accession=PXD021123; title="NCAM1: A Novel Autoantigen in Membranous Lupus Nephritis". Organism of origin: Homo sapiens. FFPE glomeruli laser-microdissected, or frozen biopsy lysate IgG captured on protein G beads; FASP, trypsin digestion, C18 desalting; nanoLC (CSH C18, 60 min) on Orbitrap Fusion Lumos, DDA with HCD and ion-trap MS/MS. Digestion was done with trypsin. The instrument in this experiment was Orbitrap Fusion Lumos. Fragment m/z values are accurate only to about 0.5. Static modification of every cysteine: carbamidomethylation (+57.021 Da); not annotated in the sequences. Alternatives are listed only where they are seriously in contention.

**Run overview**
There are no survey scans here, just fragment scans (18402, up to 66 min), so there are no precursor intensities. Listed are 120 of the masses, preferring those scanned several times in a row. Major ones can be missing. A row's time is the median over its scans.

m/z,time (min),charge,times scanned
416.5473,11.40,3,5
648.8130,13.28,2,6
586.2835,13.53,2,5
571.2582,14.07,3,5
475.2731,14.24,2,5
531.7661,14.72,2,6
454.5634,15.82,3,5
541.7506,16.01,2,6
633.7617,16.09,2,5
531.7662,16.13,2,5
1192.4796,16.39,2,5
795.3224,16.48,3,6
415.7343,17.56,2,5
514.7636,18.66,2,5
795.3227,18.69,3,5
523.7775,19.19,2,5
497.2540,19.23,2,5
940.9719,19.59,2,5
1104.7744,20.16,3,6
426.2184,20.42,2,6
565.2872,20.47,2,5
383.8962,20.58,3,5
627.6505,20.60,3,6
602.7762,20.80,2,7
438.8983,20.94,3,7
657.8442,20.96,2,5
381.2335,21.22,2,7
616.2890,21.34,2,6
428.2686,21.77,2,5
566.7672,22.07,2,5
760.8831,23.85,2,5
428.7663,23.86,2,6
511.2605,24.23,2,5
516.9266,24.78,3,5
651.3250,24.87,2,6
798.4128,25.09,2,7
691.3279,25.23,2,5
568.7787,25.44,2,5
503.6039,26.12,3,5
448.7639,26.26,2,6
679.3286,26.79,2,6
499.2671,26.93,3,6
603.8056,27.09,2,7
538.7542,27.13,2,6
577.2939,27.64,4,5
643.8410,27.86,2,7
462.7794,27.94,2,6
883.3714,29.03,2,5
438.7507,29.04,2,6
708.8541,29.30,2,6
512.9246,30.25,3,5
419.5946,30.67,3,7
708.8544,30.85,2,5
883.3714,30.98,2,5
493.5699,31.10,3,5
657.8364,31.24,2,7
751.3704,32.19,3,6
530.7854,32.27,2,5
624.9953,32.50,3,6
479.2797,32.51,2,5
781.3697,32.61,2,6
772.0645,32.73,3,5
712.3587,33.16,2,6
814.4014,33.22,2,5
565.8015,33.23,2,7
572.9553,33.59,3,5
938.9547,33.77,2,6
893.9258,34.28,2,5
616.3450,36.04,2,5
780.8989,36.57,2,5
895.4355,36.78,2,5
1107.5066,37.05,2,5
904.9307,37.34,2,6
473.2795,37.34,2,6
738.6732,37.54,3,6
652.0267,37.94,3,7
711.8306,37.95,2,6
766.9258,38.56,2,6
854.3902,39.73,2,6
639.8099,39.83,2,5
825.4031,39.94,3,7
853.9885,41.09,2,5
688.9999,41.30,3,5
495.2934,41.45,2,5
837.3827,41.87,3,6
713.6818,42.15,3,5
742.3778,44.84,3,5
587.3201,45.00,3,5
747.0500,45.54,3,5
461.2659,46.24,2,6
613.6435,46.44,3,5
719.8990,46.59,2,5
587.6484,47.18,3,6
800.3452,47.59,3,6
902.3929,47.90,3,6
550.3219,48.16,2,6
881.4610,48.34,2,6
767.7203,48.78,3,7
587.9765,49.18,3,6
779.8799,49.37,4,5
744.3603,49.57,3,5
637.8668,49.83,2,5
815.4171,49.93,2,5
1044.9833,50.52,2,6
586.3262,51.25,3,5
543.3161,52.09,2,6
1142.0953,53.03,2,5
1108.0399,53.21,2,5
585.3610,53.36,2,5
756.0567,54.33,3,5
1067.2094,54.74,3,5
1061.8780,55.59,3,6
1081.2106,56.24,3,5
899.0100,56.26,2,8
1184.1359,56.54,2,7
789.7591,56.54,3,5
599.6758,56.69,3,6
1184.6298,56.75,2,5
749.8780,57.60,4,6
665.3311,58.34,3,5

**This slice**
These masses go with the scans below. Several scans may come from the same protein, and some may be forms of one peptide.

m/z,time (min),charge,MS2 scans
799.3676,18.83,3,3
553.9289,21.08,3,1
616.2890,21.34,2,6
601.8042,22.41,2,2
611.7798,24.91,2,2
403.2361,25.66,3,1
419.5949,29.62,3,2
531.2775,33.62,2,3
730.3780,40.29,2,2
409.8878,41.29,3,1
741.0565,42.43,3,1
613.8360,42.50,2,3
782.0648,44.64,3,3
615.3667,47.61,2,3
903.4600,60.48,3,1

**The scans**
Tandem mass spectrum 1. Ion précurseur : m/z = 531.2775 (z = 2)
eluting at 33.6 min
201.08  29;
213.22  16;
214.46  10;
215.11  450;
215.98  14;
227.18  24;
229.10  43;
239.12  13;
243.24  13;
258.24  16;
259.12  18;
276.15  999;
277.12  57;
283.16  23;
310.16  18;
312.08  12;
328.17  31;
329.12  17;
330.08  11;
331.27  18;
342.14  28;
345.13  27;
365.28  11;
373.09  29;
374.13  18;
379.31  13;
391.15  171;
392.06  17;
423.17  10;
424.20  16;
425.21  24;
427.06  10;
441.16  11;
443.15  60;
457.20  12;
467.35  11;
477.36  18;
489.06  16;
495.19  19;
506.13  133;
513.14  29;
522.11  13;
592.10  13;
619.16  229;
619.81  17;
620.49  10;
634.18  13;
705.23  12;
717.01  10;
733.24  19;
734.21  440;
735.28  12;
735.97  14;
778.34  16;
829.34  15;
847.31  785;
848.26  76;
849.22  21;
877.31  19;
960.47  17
Candidates, best first:
* TLLDIDN(deam)TR, probability 90%
Source protein: Keratin, type I cytoskeletal 9 (KRT9, P35527) (or a close relative), a common contaminant
Fragment ions: y2 276.15; y3 391.15; y4 506.13; y5 619.16; y6 734.21; y7 847.31; b2 215.11; b3 328.17; b4 443.15; y3-H2O 373.09; b4-H2O 425.21; y3 iso1 392.06; y6 iso1 735.28; y7 iso1 848.26

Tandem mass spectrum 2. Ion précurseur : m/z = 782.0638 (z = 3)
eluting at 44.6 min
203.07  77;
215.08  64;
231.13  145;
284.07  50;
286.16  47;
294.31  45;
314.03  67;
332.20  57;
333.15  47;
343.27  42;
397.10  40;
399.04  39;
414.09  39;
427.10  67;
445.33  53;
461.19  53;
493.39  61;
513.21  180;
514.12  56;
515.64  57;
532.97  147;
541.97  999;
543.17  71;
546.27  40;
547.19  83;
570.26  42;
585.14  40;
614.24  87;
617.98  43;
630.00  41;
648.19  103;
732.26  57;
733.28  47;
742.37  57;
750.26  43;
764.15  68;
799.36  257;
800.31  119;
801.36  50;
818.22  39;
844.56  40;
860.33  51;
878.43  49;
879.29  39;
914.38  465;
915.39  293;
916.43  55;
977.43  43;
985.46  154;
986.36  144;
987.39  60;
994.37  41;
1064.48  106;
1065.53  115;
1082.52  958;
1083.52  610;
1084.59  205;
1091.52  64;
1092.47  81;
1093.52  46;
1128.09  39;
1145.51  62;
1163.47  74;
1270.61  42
Candidates, best first:
* TETITGFQVDAVPAN(deam)GQTPIQR, probability 90%
Source protein: Fibronectin (FN1, P02751)
Fragment ions: y4 513.21; y5 614.24; y6 742.37; y7 799.36; y8 914.38; y9 985.46; y10 1082.52; y10++ 541.97; b2 231.13; b3 332.20; b5 546.27; b7 750.26; b8 878.43; b9 977.43; b10 1092.47; b10++ 547.19; b11 1163.47; y2-NH3 286.16; y10-NH3 1065.53; b3-H2O 314.03; b4-H2O 427.10; b6-H2O 585.14; b7-H2O 732.26; b8-H2O 860.33; b11-H2O 1145.51; a2 203.07; y10-H2O or a10 1064.48; y4 iso1 514.12; y7 iso1 800.31; y8 iso1 915.39; y10 iso1 1083.52; b10 iso1 1093.52

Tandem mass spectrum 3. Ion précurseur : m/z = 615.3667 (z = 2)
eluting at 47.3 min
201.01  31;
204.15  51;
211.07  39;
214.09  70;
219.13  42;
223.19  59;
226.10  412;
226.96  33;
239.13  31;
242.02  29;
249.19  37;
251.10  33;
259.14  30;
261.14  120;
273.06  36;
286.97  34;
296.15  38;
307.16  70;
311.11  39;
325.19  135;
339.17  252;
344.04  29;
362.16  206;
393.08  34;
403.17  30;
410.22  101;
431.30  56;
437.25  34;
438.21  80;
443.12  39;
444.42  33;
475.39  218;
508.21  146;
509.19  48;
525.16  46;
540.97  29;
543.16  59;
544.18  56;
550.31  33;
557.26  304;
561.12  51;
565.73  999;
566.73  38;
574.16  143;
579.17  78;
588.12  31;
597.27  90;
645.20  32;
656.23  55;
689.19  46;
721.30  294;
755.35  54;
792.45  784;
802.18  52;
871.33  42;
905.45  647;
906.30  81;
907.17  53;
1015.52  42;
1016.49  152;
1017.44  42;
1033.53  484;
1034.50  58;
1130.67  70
Candidates, best first:
* VPQIAFVITGGK, probability 99%
Source protein: Collagen alpha-3(VI) chain (COL6A3, P12111)
Fragment ions: y2 204.15; y3 261.14; y4 362.16; y5 475.39; y6 574.16; y7 721.30; y8 792.45; y9 905.45; y10 1033.53; y11 1130.67; y11++ 565.73; b3 325.19; b4 438.21; b7 755.35; y10-H2O 1015.52; y10-NH3 1016.49; y10-H2O++ 508.21; b3-H2O 307.16; a4 410.22; y6-NH3 or y11-H2O++ 557.26; y9 iso1 906.30; y10-NH3 iso1 1017.44; y10 iso1 1034.50

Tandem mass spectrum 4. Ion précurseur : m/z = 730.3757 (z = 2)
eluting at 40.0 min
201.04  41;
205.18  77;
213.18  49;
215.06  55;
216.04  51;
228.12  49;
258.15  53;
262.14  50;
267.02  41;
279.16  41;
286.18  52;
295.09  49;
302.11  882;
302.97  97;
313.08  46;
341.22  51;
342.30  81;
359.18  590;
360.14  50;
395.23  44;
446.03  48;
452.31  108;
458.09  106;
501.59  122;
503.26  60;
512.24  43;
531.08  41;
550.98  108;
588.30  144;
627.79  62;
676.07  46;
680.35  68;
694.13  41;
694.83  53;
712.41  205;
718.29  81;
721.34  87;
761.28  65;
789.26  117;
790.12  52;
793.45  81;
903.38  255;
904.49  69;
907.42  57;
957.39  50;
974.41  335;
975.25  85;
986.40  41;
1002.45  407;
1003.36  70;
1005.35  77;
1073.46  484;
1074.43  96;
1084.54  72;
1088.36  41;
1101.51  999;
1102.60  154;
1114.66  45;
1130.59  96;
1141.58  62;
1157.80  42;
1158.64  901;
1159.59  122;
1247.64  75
Candidates, best first:
* RQFASQANVVGPW, probability 99%
Source protein: Alpha-actinin-4 (ACTN4, O43707)
Fragment ions: y1 205.18; y2 302.11; y3 359.18; y4 458.09; y9 957.39; b4 503.26; b6 718.29; b7 789.26; b8 903.38; b8++ 452.31; b9 1002.45; b10 1101.51; b11 1158.64; b2-H2O 267.02; b10-NH3 1084.54; b11-NH3 1141.58; a9 974.41; a11 1130.59; precursor-H2O++ 721.34; y3 iso1 360.14; b7 iso1 790.12; b8 iso1 904.49; b9 iso1 1003.36; b10 iso1 1102.60; b11 iso1 1159.59

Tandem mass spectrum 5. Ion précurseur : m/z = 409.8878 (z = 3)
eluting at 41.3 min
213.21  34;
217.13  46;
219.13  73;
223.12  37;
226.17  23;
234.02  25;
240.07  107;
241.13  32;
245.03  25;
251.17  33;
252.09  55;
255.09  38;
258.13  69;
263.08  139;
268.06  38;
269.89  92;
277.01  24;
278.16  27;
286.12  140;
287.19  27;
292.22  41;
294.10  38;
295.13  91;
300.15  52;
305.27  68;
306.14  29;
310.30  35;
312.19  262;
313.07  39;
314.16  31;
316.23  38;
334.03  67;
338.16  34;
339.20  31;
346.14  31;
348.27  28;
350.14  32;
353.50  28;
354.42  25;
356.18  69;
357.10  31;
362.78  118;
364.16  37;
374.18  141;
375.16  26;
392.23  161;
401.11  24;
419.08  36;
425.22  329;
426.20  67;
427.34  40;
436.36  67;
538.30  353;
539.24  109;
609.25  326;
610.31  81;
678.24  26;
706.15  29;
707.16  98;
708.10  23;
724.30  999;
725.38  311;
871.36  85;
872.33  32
Candidates, best first:
* DGLAFN(deam)ALIHR, probability 90%
Source protein: Alpha-actinin-4 (ACTN4, O43707) (or a close relative)
Fragment ions: y2 312.19; y3 425.22; y4 538.30; y4++ 269.89; y5 609.25; y5++ 305.27; y6 724.30; y6++ 362.78; y7 871.36; y7++ 436.36; b3 286.12; y2-NH3 295.13; a3 258.13; y3 iso1 426.20; y4 iso1 539.24; y5 iso1 610.31; y6 iso1 725.38; y7 iso1 872.33

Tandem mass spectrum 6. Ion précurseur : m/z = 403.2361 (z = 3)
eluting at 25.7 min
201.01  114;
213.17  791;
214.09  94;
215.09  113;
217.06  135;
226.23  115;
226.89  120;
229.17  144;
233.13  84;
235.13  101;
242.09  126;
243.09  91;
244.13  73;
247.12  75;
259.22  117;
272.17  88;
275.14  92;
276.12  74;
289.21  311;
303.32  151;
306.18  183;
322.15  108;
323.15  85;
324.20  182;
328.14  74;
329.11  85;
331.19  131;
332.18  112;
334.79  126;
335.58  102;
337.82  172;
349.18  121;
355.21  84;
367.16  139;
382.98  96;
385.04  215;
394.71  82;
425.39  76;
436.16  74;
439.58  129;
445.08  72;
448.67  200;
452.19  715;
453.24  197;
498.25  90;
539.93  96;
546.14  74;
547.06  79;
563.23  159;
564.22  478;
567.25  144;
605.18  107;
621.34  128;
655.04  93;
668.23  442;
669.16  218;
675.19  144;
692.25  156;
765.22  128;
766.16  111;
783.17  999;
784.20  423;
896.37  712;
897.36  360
Candidates, best first:
* VLVLDTDYK(me)K, probability 80%
* VLVLDTDYKK(me), probability 5%
Source protein: Beta-lactoglobulin (LGB, P02754, Bos taurus), a common contaminant
Fragment ions, taking the likeliest candidate: y2 289.21; y3 452.19; y4 567.25; y5 668.23; y5++ 334.79; y6 783.17; y7 896.37; y7++ 448.67; y8++ 498.25; b2 213.17; b4 425.39; y3 iso1 453.24; y5 iso1 669.16; y6 iso1 784.20; y7 iso1 897.36

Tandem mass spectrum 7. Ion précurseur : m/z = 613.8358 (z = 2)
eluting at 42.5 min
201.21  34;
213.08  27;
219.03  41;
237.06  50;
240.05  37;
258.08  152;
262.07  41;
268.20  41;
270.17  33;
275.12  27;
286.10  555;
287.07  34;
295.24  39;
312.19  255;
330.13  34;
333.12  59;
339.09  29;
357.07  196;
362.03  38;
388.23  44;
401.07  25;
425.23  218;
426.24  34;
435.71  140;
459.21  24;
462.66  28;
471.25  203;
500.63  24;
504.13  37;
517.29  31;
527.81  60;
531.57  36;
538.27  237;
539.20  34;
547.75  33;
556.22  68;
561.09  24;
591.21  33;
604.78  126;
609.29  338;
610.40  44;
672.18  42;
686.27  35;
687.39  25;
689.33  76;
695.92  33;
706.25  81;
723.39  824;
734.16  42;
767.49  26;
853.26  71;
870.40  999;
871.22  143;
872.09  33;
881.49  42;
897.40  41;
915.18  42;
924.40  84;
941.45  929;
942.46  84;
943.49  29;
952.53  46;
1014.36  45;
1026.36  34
Compared with scan 5, this peptide measures about 0.98 Da lighter. The peaks in common include that scan's b3, y2, y3, y4 and y5.
Candidates, best first:
* DGLAFNALIHR, probability 99%
Source protein: Alpha-actinin-4 (ACTN4, O43707) (or a close relative)
Fragment ions: y2 312.19; y3 425.23; y4 538.27; y5 609.29; y6 723.39; y7 870.40; y7++ 435.71; y8 941.45; y8++ 471.25; y9++ 527.81; y10++ 556.22; b3 286.10; b4 357.07; b5 504.13; b7 689.33; y6-NH3 706.25; y8-NH3 924.40; b4-H2O 339.09; b7-NH3 672.18; b9-H2O 897.40; a3 258.08; precursor-H2O++ 604.78; y3 iso1 426.24; y4 iso1 539.20; y5 iso1 610.40; y7 iso1 871.22; y8 iso1 942.46

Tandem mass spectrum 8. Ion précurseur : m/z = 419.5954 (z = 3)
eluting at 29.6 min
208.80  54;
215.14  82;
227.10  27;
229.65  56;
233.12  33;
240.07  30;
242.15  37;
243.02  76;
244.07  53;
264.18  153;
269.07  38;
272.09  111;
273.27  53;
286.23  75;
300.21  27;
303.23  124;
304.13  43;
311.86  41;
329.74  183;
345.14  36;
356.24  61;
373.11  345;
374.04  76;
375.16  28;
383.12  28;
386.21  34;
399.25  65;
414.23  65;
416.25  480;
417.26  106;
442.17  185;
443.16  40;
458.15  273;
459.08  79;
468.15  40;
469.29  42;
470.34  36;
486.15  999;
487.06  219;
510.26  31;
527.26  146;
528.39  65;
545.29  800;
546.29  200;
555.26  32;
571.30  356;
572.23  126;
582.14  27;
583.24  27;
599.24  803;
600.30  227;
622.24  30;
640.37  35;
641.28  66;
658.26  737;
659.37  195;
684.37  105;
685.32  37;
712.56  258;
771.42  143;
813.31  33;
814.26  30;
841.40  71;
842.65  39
Candidates, best first:
* LKNELLEIKR as its M+1 isotope, probability 90%
Fragment ions: y2 303.23; y3 416.25; y4 545.29; y5 658.26; y5++ 329.74; y6 771.42; y6++ 386.21; b2 242.15; y3-NH3 399.25; y4-H2O 527.26; y3 iso1 417.26; y4-H2O iso1 528.39; y4 iso1 546.29; y5 iso1 659.37

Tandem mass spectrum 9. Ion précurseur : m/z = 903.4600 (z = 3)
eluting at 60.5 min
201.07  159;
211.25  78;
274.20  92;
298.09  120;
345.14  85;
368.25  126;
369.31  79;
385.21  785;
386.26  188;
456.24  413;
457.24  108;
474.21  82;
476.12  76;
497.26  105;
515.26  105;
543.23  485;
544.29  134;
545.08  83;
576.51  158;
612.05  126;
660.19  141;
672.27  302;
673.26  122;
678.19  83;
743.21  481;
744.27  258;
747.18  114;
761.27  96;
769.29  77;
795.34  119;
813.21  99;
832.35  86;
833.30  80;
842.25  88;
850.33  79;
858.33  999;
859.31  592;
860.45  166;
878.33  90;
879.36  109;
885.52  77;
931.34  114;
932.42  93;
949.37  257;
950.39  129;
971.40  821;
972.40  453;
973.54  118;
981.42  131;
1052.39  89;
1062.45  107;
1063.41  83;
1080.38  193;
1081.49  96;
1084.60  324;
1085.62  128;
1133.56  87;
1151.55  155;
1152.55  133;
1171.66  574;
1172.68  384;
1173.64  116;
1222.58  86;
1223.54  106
Candidates, best first:
* VAGTWYSLAMAASDISLLDAQ(deam)SAPLR, probability 95%
Source protein: Beta-lactoglobulin (LGB, P02754, Bos taurus), a common contaminant
Fragment ions: y3 385.21; y4 456.24; y5 543.23; y6 672.27; y7 743.21; y8 858.33; y9 971.40; y10 1084.60; y11 1171.66; b5 515.26; b6 678.19; b8 878.33; b9 949.37; b10 1080.38; b11 1151.55; b12 1222.58; b15++ 769.29; b6-H2O 660.19; b7-H2O 747.18; b9-H2O 931.34; b10-H2O 1062.45; a8 850.33; a10 1052.39; y3 iso1 386.26; y4 iso1 457.24; y5 iso1 544.29; y6 iso1 673.26; y7 iso1 744.27; y8 iso1 859.31; b9 iso1 950.39; b10-H2O iso1 1063.41; b10 iso1 1081.49; y10 iso1 1085.62; b11 iso1 1152.55; y11 iso1 1172.68

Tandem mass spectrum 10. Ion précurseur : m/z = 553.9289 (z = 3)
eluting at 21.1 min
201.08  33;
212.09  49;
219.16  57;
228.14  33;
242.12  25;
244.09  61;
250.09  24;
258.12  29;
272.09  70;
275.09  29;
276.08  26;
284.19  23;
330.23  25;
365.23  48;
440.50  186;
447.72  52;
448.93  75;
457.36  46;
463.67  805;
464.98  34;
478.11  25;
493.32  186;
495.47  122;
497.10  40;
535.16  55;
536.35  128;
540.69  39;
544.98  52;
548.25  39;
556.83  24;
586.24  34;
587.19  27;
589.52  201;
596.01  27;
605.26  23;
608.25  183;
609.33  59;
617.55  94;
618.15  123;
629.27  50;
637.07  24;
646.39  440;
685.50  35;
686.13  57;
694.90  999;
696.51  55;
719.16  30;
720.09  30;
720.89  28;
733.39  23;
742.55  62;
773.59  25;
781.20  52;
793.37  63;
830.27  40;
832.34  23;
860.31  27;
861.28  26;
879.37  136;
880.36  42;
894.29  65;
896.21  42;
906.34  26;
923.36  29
Candidates, best first:
* DGVPGGPGETGKN(deam)GGFGR, probability 90%
Source protein: Collagen alpha-3(VI) chain (COL6A3, P12111)
Fragment ions: y5 493.32; y6 608.25; y8 793.37; y9++ 447.72; y11++ 540.69; y12++ 589.52; y13++ 618.15; y14++ 646.39; y15++ 694.90; y15+++ 463.67; b3 272.09; b11-H2O 906.34; a3 244.09; y6 iso1 609.33

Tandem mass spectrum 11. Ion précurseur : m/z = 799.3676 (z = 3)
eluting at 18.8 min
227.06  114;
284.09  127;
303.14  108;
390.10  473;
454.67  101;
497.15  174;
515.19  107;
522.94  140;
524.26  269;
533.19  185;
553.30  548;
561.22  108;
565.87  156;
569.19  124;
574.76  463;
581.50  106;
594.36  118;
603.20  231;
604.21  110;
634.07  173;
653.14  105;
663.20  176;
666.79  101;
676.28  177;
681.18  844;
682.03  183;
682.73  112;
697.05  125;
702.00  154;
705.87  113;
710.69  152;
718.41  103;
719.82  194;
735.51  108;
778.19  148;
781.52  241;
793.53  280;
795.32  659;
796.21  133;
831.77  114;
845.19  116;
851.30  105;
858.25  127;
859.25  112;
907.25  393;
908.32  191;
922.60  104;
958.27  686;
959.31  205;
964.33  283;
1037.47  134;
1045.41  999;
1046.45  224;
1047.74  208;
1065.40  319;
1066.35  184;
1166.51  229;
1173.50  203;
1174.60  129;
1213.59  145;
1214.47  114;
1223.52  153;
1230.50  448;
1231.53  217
Candidates, best first:
* RPGGEPSPEGTTGQSYNQYSQR, probability 99%
Source protein: Fibronectin (FN1, P02751)
Fragment ions: y2 303.14; y3 390.10; y4 553.30; y6 795.32; y7 958.27; y8 1045.41; y9 1173.50; y10 1230.50; b5 497.15; b6 594.36; b9 907.25; b10 964.33; b11 1065.40; b11++ 533.19; b12 1166.51; b13 1223.52; b14++ 676.28; b15++ 719.82; b18++ 922.60; b20++ 1047.74; b11-H2O++ 524.26; b12-H2O++ 574.76; b13-H2O++ 603.20; b7-H2O or y5-H2O 663.20; y5 or b7 681.18; b8 or y6-NH3 778.19; y15++ or b17++ 858.25; precursor-H2O+++ 793.53; y6 iso1 796.21; b9 iso1 908.32; y7 iso1 959.31; y8 iso1 1046.45; b11 iso1 1066.35; y9 iso1 1174.60; y10 iso1 1231.53

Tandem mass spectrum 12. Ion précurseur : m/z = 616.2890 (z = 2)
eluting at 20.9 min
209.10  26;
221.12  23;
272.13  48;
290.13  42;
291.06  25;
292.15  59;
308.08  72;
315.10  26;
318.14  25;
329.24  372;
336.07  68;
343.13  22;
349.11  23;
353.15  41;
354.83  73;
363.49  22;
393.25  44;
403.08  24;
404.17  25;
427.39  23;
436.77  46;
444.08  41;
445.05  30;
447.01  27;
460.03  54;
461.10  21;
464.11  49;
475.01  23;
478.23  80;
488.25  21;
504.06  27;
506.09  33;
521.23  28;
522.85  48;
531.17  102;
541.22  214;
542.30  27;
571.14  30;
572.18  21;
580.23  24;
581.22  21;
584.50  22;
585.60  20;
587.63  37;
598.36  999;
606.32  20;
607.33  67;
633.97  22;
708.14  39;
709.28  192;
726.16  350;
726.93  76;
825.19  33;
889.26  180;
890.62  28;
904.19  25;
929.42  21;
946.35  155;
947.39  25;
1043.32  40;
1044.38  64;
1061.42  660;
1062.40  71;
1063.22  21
Candidates, best first:
* GLDGYQGPDGPR, probability 99%
Source protein: Collagen alpha-2(IV) chain (COL4A2, P08572)
Fragment ions: y2 272.13; y3 329.24; y4 444.08; y5 541.22; y6 598.36; y7 726.16; y8 889.26; y9 946.35; y10 1061.42; y10++ 531.17; b4 343.13; b5 506.09; y6-H2O 580.23; y7-NH3 709.28; y9-NH3 929.42; y10-H2O 1043.32; y10-NH3 1044.38; b5-H2O 488.25; a4 315.10; a5 478.23; y5 iso1 542.30; y9 iso1 947.39; y10 iso1 1062.40

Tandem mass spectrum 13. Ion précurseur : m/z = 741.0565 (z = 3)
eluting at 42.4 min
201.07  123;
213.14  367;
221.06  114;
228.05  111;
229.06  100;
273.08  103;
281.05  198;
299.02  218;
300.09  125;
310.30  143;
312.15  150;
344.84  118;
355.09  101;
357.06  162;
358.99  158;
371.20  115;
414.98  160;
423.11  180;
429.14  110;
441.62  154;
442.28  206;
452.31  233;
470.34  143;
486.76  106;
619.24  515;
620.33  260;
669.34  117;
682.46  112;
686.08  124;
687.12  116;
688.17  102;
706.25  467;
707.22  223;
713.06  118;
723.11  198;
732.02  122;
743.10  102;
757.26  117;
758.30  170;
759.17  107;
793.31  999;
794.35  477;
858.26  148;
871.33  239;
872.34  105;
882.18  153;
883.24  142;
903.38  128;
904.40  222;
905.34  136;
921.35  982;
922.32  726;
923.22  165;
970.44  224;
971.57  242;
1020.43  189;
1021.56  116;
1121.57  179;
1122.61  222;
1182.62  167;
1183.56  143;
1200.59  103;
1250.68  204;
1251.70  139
Candidates, best first:
* VLSNM(ox)GAHFGGYLVKAEQKR, probability 90%
Source protein: Troponin T, slow skeletal muscle (TNNT1, P13805)
Fragment ions: y8 971.57; y16++ 904.40; b2 213.14; b12 1250.68; b13++ 682.46; b14++ 732.02; b12 iso1 1251.70

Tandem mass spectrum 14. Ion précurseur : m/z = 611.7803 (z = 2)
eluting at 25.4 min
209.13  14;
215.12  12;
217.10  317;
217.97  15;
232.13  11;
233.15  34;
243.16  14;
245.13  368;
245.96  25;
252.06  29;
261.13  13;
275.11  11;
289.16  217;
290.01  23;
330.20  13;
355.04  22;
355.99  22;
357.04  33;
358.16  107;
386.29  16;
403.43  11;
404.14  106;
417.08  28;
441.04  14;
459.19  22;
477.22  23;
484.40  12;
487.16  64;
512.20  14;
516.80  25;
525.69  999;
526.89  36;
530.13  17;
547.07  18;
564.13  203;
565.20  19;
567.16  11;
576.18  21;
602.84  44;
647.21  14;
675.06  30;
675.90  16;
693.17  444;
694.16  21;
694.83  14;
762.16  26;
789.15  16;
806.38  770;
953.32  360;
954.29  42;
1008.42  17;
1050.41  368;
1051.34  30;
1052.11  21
Candidates, best first:
* ATPFIECN(deam)GGR, probability 90%
Source protein: Collagen alpha-2(IV) chain (COL4A2, P08572)
Fragment ions: y3 289.16; y4 404.14; y5 564.13; y6 693.17; y7 806.38; y8 953.32; y8++ 477.22; y9 1050.41; y9++ 525.69; y10++ 576.18; b4 417.08; y9-H2O++ 516.80; b3-H2O 252.06; precursor-H2O++ 602.84; y5 iso1 565.20; y6 iso1 694.16; y8 iso1 954.29; y9 iso1 1051.34

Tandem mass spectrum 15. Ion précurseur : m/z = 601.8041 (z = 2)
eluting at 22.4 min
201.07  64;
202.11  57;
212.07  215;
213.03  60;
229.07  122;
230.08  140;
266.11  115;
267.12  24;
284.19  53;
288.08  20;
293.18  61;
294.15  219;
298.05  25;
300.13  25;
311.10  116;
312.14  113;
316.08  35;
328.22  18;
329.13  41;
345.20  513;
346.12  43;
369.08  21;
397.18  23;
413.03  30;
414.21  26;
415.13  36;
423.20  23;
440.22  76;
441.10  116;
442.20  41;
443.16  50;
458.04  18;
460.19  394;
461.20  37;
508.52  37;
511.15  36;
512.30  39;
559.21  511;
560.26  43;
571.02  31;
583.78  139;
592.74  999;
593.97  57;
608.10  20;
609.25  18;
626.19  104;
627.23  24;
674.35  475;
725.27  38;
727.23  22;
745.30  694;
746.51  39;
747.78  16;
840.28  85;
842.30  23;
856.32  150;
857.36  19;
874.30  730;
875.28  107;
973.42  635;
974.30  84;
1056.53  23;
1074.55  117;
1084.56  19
Candidates, best first:
* QTVEADVN(deam)GLR, probability 90%
Source protein: Keratin, type I cytoskeletal 16 (KRT16, P08779) (or a close relative), a common contaminant
Fragment ions: y2 288.08; y3 345.20; y4 460.19; y5 559.21; y6 674.35; y7 745.30; y8 874.30; y9 973.42; y10 1074.55; b2 230.08; b3 329.13; y4-NH3 443.16; y7-H2O 727.23; y8-H2O 856.32; y10-H2O 1056.53; b2-H2O 212.07; b3-H2O 311.10; b4-H2O 440.22; b4-NH3 441.10; b5-H2O 511.15; b5-NH3 512.30; b6-H2O 626.19; b7-H2O 725.27; b8-H2O 840.28; precursor-H2O++ 592.74; y4 iso1 461.20; y5 iso1 560.26; y8 iso1 875.28; y9 iso1 974.30

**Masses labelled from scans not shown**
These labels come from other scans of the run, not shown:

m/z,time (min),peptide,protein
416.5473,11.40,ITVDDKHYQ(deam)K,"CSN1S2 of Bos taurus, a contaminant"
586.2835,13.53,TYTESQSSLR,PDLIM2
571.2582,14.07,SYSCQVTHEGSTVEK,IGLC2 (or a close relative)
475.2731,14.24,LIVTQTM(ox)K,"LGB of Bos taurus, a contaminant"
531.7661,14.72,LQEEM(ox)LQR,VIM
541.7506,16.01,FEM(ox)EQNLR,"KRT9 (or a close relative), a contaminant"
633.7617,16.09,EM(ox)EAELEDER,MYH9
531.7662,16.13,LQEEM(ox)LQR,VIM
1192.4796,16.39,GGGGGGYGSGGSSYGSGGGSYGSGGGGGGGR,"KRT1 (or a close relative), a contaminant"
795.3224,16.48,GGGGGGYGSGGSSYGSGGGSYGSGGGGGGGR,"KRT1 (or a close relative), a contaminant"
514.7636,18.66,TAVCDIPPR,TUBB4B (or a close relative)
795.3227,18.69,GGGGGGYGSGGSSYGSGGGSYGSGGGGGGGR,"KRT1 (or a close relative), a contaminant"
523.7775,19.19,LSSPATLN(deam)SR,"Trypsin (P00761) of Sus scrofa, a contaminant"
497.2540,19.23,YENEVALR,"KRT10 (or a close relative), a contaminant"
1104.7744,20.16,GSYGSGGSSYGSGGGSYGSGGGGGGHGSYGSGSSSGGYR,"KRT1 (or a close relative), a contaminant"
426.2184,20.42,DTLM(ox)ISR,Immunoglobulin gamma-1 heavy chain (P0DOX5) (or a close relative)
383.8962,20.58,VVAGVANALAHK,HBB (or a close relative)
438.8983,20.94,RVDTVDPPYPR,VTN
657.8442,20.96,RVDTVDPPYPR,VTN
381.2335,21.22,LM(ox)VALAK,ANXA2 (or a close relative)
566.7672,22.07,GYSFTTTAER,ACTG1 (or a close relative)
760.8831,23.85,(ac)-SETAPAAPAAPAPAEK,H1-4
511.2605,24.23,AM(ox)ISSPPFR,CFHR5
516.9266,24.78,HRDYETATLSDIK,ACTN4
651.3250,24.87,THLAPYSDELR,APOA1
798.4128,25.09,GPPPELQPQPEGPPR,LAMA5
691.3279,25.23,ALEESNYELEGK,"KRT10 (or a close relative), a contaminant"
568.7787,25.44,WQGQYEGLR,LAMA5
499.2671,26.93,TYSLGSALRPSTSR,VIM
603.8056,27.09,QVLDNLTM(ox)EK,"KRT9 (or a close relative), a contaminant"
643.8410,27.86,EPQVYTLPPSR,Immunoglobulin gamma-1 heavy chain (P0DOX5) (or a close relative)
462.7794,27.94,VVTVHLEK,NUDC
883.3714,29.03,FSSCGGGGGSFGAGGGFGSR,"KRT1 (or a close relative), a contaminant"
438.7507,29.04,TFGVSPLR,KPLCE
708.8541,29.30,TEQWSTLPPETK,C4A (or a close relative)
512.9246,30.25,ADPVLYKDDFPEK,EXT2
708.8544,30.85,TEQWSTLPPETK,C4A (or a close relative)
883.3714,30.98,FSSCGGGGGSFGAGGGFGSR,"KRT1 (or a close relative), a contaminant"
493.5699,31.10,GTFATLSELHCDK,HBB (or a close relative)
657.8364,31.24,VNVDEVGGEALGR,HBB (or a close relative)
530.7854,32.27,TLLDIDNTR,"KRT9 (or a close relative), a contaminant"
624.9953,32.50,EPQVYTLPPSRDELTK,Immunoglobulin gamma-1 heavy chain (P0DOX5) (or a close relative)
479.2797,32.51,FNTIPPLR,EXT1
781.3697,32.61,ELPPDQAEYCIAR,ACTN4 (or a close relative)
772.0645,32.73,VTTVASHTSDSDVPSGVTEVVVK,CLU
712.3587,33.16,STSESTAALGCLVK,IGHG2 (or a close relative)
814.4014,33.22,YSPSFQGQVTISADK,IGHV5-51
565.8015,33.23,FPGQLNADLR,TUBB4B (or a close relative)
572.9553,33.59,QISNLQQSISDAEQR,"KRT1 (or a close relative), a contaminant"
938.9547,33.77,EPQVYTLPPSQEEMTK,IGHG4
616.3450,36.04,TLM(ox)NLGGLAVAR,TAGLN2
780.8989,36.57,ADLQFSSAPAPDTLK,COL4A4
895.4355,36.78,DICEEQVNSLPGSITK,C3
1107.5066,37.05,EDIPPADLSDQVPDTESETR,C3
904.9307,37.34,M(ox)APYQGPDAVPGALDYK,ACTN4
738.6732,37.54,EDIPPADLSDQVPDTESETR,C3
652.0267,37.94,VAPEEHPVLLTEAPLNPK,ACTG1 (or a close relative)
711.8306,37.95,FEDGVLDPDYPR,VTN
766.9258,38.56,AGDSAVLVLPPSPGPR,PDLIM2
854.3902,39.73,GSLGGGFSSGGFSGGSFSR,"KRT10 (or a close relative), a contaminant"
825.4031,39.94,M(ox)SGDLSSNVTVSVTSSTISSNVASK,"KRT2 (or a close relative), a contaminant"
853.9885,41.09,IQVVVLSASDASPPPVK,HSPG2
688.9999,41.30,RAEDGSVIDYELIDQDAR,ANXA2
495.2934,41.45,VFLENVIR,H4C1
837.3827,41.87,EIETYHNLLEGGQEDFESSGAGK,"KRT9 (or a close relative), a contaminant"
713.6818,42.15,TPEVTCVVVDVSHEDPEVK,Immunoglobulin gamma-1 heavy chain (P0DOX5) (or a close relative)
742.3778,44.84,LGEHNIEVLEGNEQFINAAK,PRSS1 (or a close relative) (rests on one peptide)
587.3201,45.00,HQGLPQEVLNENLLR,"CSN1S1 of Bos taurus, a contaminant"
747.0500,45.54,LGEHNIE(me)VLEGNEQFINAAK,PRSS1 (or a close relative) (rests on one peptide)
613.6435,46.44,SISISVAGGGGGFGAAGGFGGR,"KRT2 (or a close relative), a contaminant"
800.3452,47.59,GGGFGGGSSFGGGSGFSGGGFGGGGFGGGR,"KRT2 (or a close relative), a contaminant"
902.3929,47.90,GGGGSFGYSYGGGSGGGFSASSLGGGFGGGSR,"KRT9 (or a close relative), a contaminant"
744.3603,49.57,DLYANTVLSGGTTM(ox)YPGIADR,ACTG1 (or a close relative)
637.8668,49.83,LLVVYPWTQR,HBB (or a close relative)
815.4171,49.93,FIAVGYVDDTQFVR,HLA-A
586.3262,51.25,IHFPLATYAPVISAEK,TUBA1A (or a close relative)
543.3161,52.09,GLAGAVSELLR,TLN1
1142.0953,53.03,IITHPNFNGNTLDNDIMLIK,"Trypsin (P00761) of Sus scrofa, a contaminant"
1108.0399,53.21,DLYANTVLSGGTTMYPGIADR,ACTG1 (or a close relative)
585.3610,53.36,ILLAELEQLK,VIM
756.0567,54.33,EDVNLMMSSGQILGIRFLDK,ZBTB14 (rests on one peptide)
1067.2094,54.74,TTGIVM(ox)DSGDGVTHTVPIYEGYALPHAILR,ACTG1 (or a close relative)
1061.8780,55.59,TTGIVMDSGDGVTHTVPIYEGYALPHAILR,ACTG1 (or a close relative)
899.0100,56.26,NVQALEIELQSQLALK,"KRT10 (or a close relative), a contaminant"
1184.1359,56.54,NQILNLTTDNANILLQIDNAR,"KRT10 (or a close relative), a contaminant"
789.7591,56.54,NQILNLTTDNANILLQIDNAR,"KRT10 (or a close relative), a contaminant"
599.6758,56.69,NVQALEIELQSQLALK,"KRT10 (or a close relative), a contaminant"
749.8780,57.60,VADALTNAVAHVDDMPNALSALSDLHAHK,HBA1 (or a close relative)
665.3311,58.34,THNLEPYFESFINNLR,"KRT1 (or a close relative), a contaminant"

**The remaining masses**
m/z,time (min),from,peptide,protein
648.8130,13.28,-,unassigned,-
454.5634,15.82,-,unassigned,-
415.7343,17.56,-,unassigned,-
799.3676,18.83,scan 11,RPGGEPSPEGTTGQSYNQYSQR,FN1
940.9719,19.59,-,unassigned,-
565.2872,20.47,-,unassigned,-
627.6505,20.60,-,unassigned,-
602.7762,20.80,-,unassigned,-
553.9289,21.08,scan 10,DGVPGGPGETGKN(deam)GGFGR,COL6A3
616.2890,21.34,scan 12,GLDGYQGPDGPR,COL4A2
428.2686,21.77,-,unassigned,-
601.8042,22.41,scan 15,QTVEADVN(deam)GLR,"KRT16 (or a close relative), a contaminant"
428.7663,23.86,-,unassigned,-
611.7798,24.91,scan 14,ATPFIECN(deam)GGR,COL4A2
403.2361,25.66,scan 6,VLVLDTDYK(me)K (site uncertain),"LGB of Bos taurus, a contaminant"
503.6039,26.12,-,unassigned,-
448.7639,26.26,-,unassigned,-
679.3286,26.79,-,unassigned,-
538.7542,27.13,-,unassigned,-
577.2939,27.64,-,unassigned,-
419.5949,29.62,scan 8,LKNELLEIKR as its M+1 isotope,-
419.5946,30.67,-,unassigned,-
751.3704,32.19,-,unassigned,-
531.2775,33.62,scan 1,TLLDIDN(deam)TR,"KRT9 (or a close relative), a contaminant"
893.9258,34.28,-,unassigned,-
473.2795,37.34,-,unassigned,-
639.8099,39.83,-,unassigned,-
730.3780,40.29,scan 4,RQFASQANVVGPW,ACTN4
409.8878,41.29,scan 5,DGLAFN(deam)ALIHR,ACTN4 (or a close relative)
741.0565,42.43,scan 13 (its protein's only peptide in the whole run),VLSNM(ox)GAHFGGYLVKAEQKR,TNNT1 (rests on one peptide)
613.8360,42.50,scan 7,DGLAFNALIHR,ACTN4 (or a close relative)
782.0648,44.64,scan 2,TETITGFQVDAVPAN(deam)GQTPIQR,FN1
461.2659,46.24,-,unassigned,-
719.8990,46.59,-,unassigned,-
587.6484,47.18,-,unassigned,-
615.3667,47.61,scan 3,VPQIAFVITGGK,COL6A3
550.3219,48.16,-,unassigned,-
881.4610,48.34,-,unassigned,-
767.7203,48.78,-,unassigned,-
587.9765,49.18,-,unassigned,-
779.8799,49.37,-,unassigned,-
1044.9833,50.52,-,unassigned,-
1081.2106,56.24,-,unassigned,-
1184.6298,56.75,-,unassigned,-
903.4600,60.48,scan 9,VAGTWYSLAMAASDISLLDAQ(deam)SAPLR,"LGB of Bos taurus, a contaminant"

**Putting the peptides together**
- Scans 2 and 11: 2 peptides of Fibronectin (FN1, P02751). These scans cover residues 1929-1950 and 2426-2447 of its 2477 residues.
- Scans 3 and 10: 2 peptides of Collagen alpha-3(VI) chain (COL6A3, P12111). These scans cover residues 1743-1754 and 2185-2202 of its 3177 residues.
- Scans 4, 5 and 7: 2 peptides of Alpha-actinin-4 (ACTN4, O43707). These scans cover residues 194-204 and 652-664 of its 911 residues. 1 of the peptides could also come from a close relative.
- Scans 6 and 9: 2 peptides of Beta-lactoglobulin (LGB, P02754, Bos taurus), a common contaminant. These scans cover residues 31-56 and 108-117 of its 178 residues.
- Scans 12 and 14: 2 peptides of Collagen alpha-2(IV) chain (COL4A2, P08572). These scans cover residues 323-334 and 1652-1662 of its 1712 residues.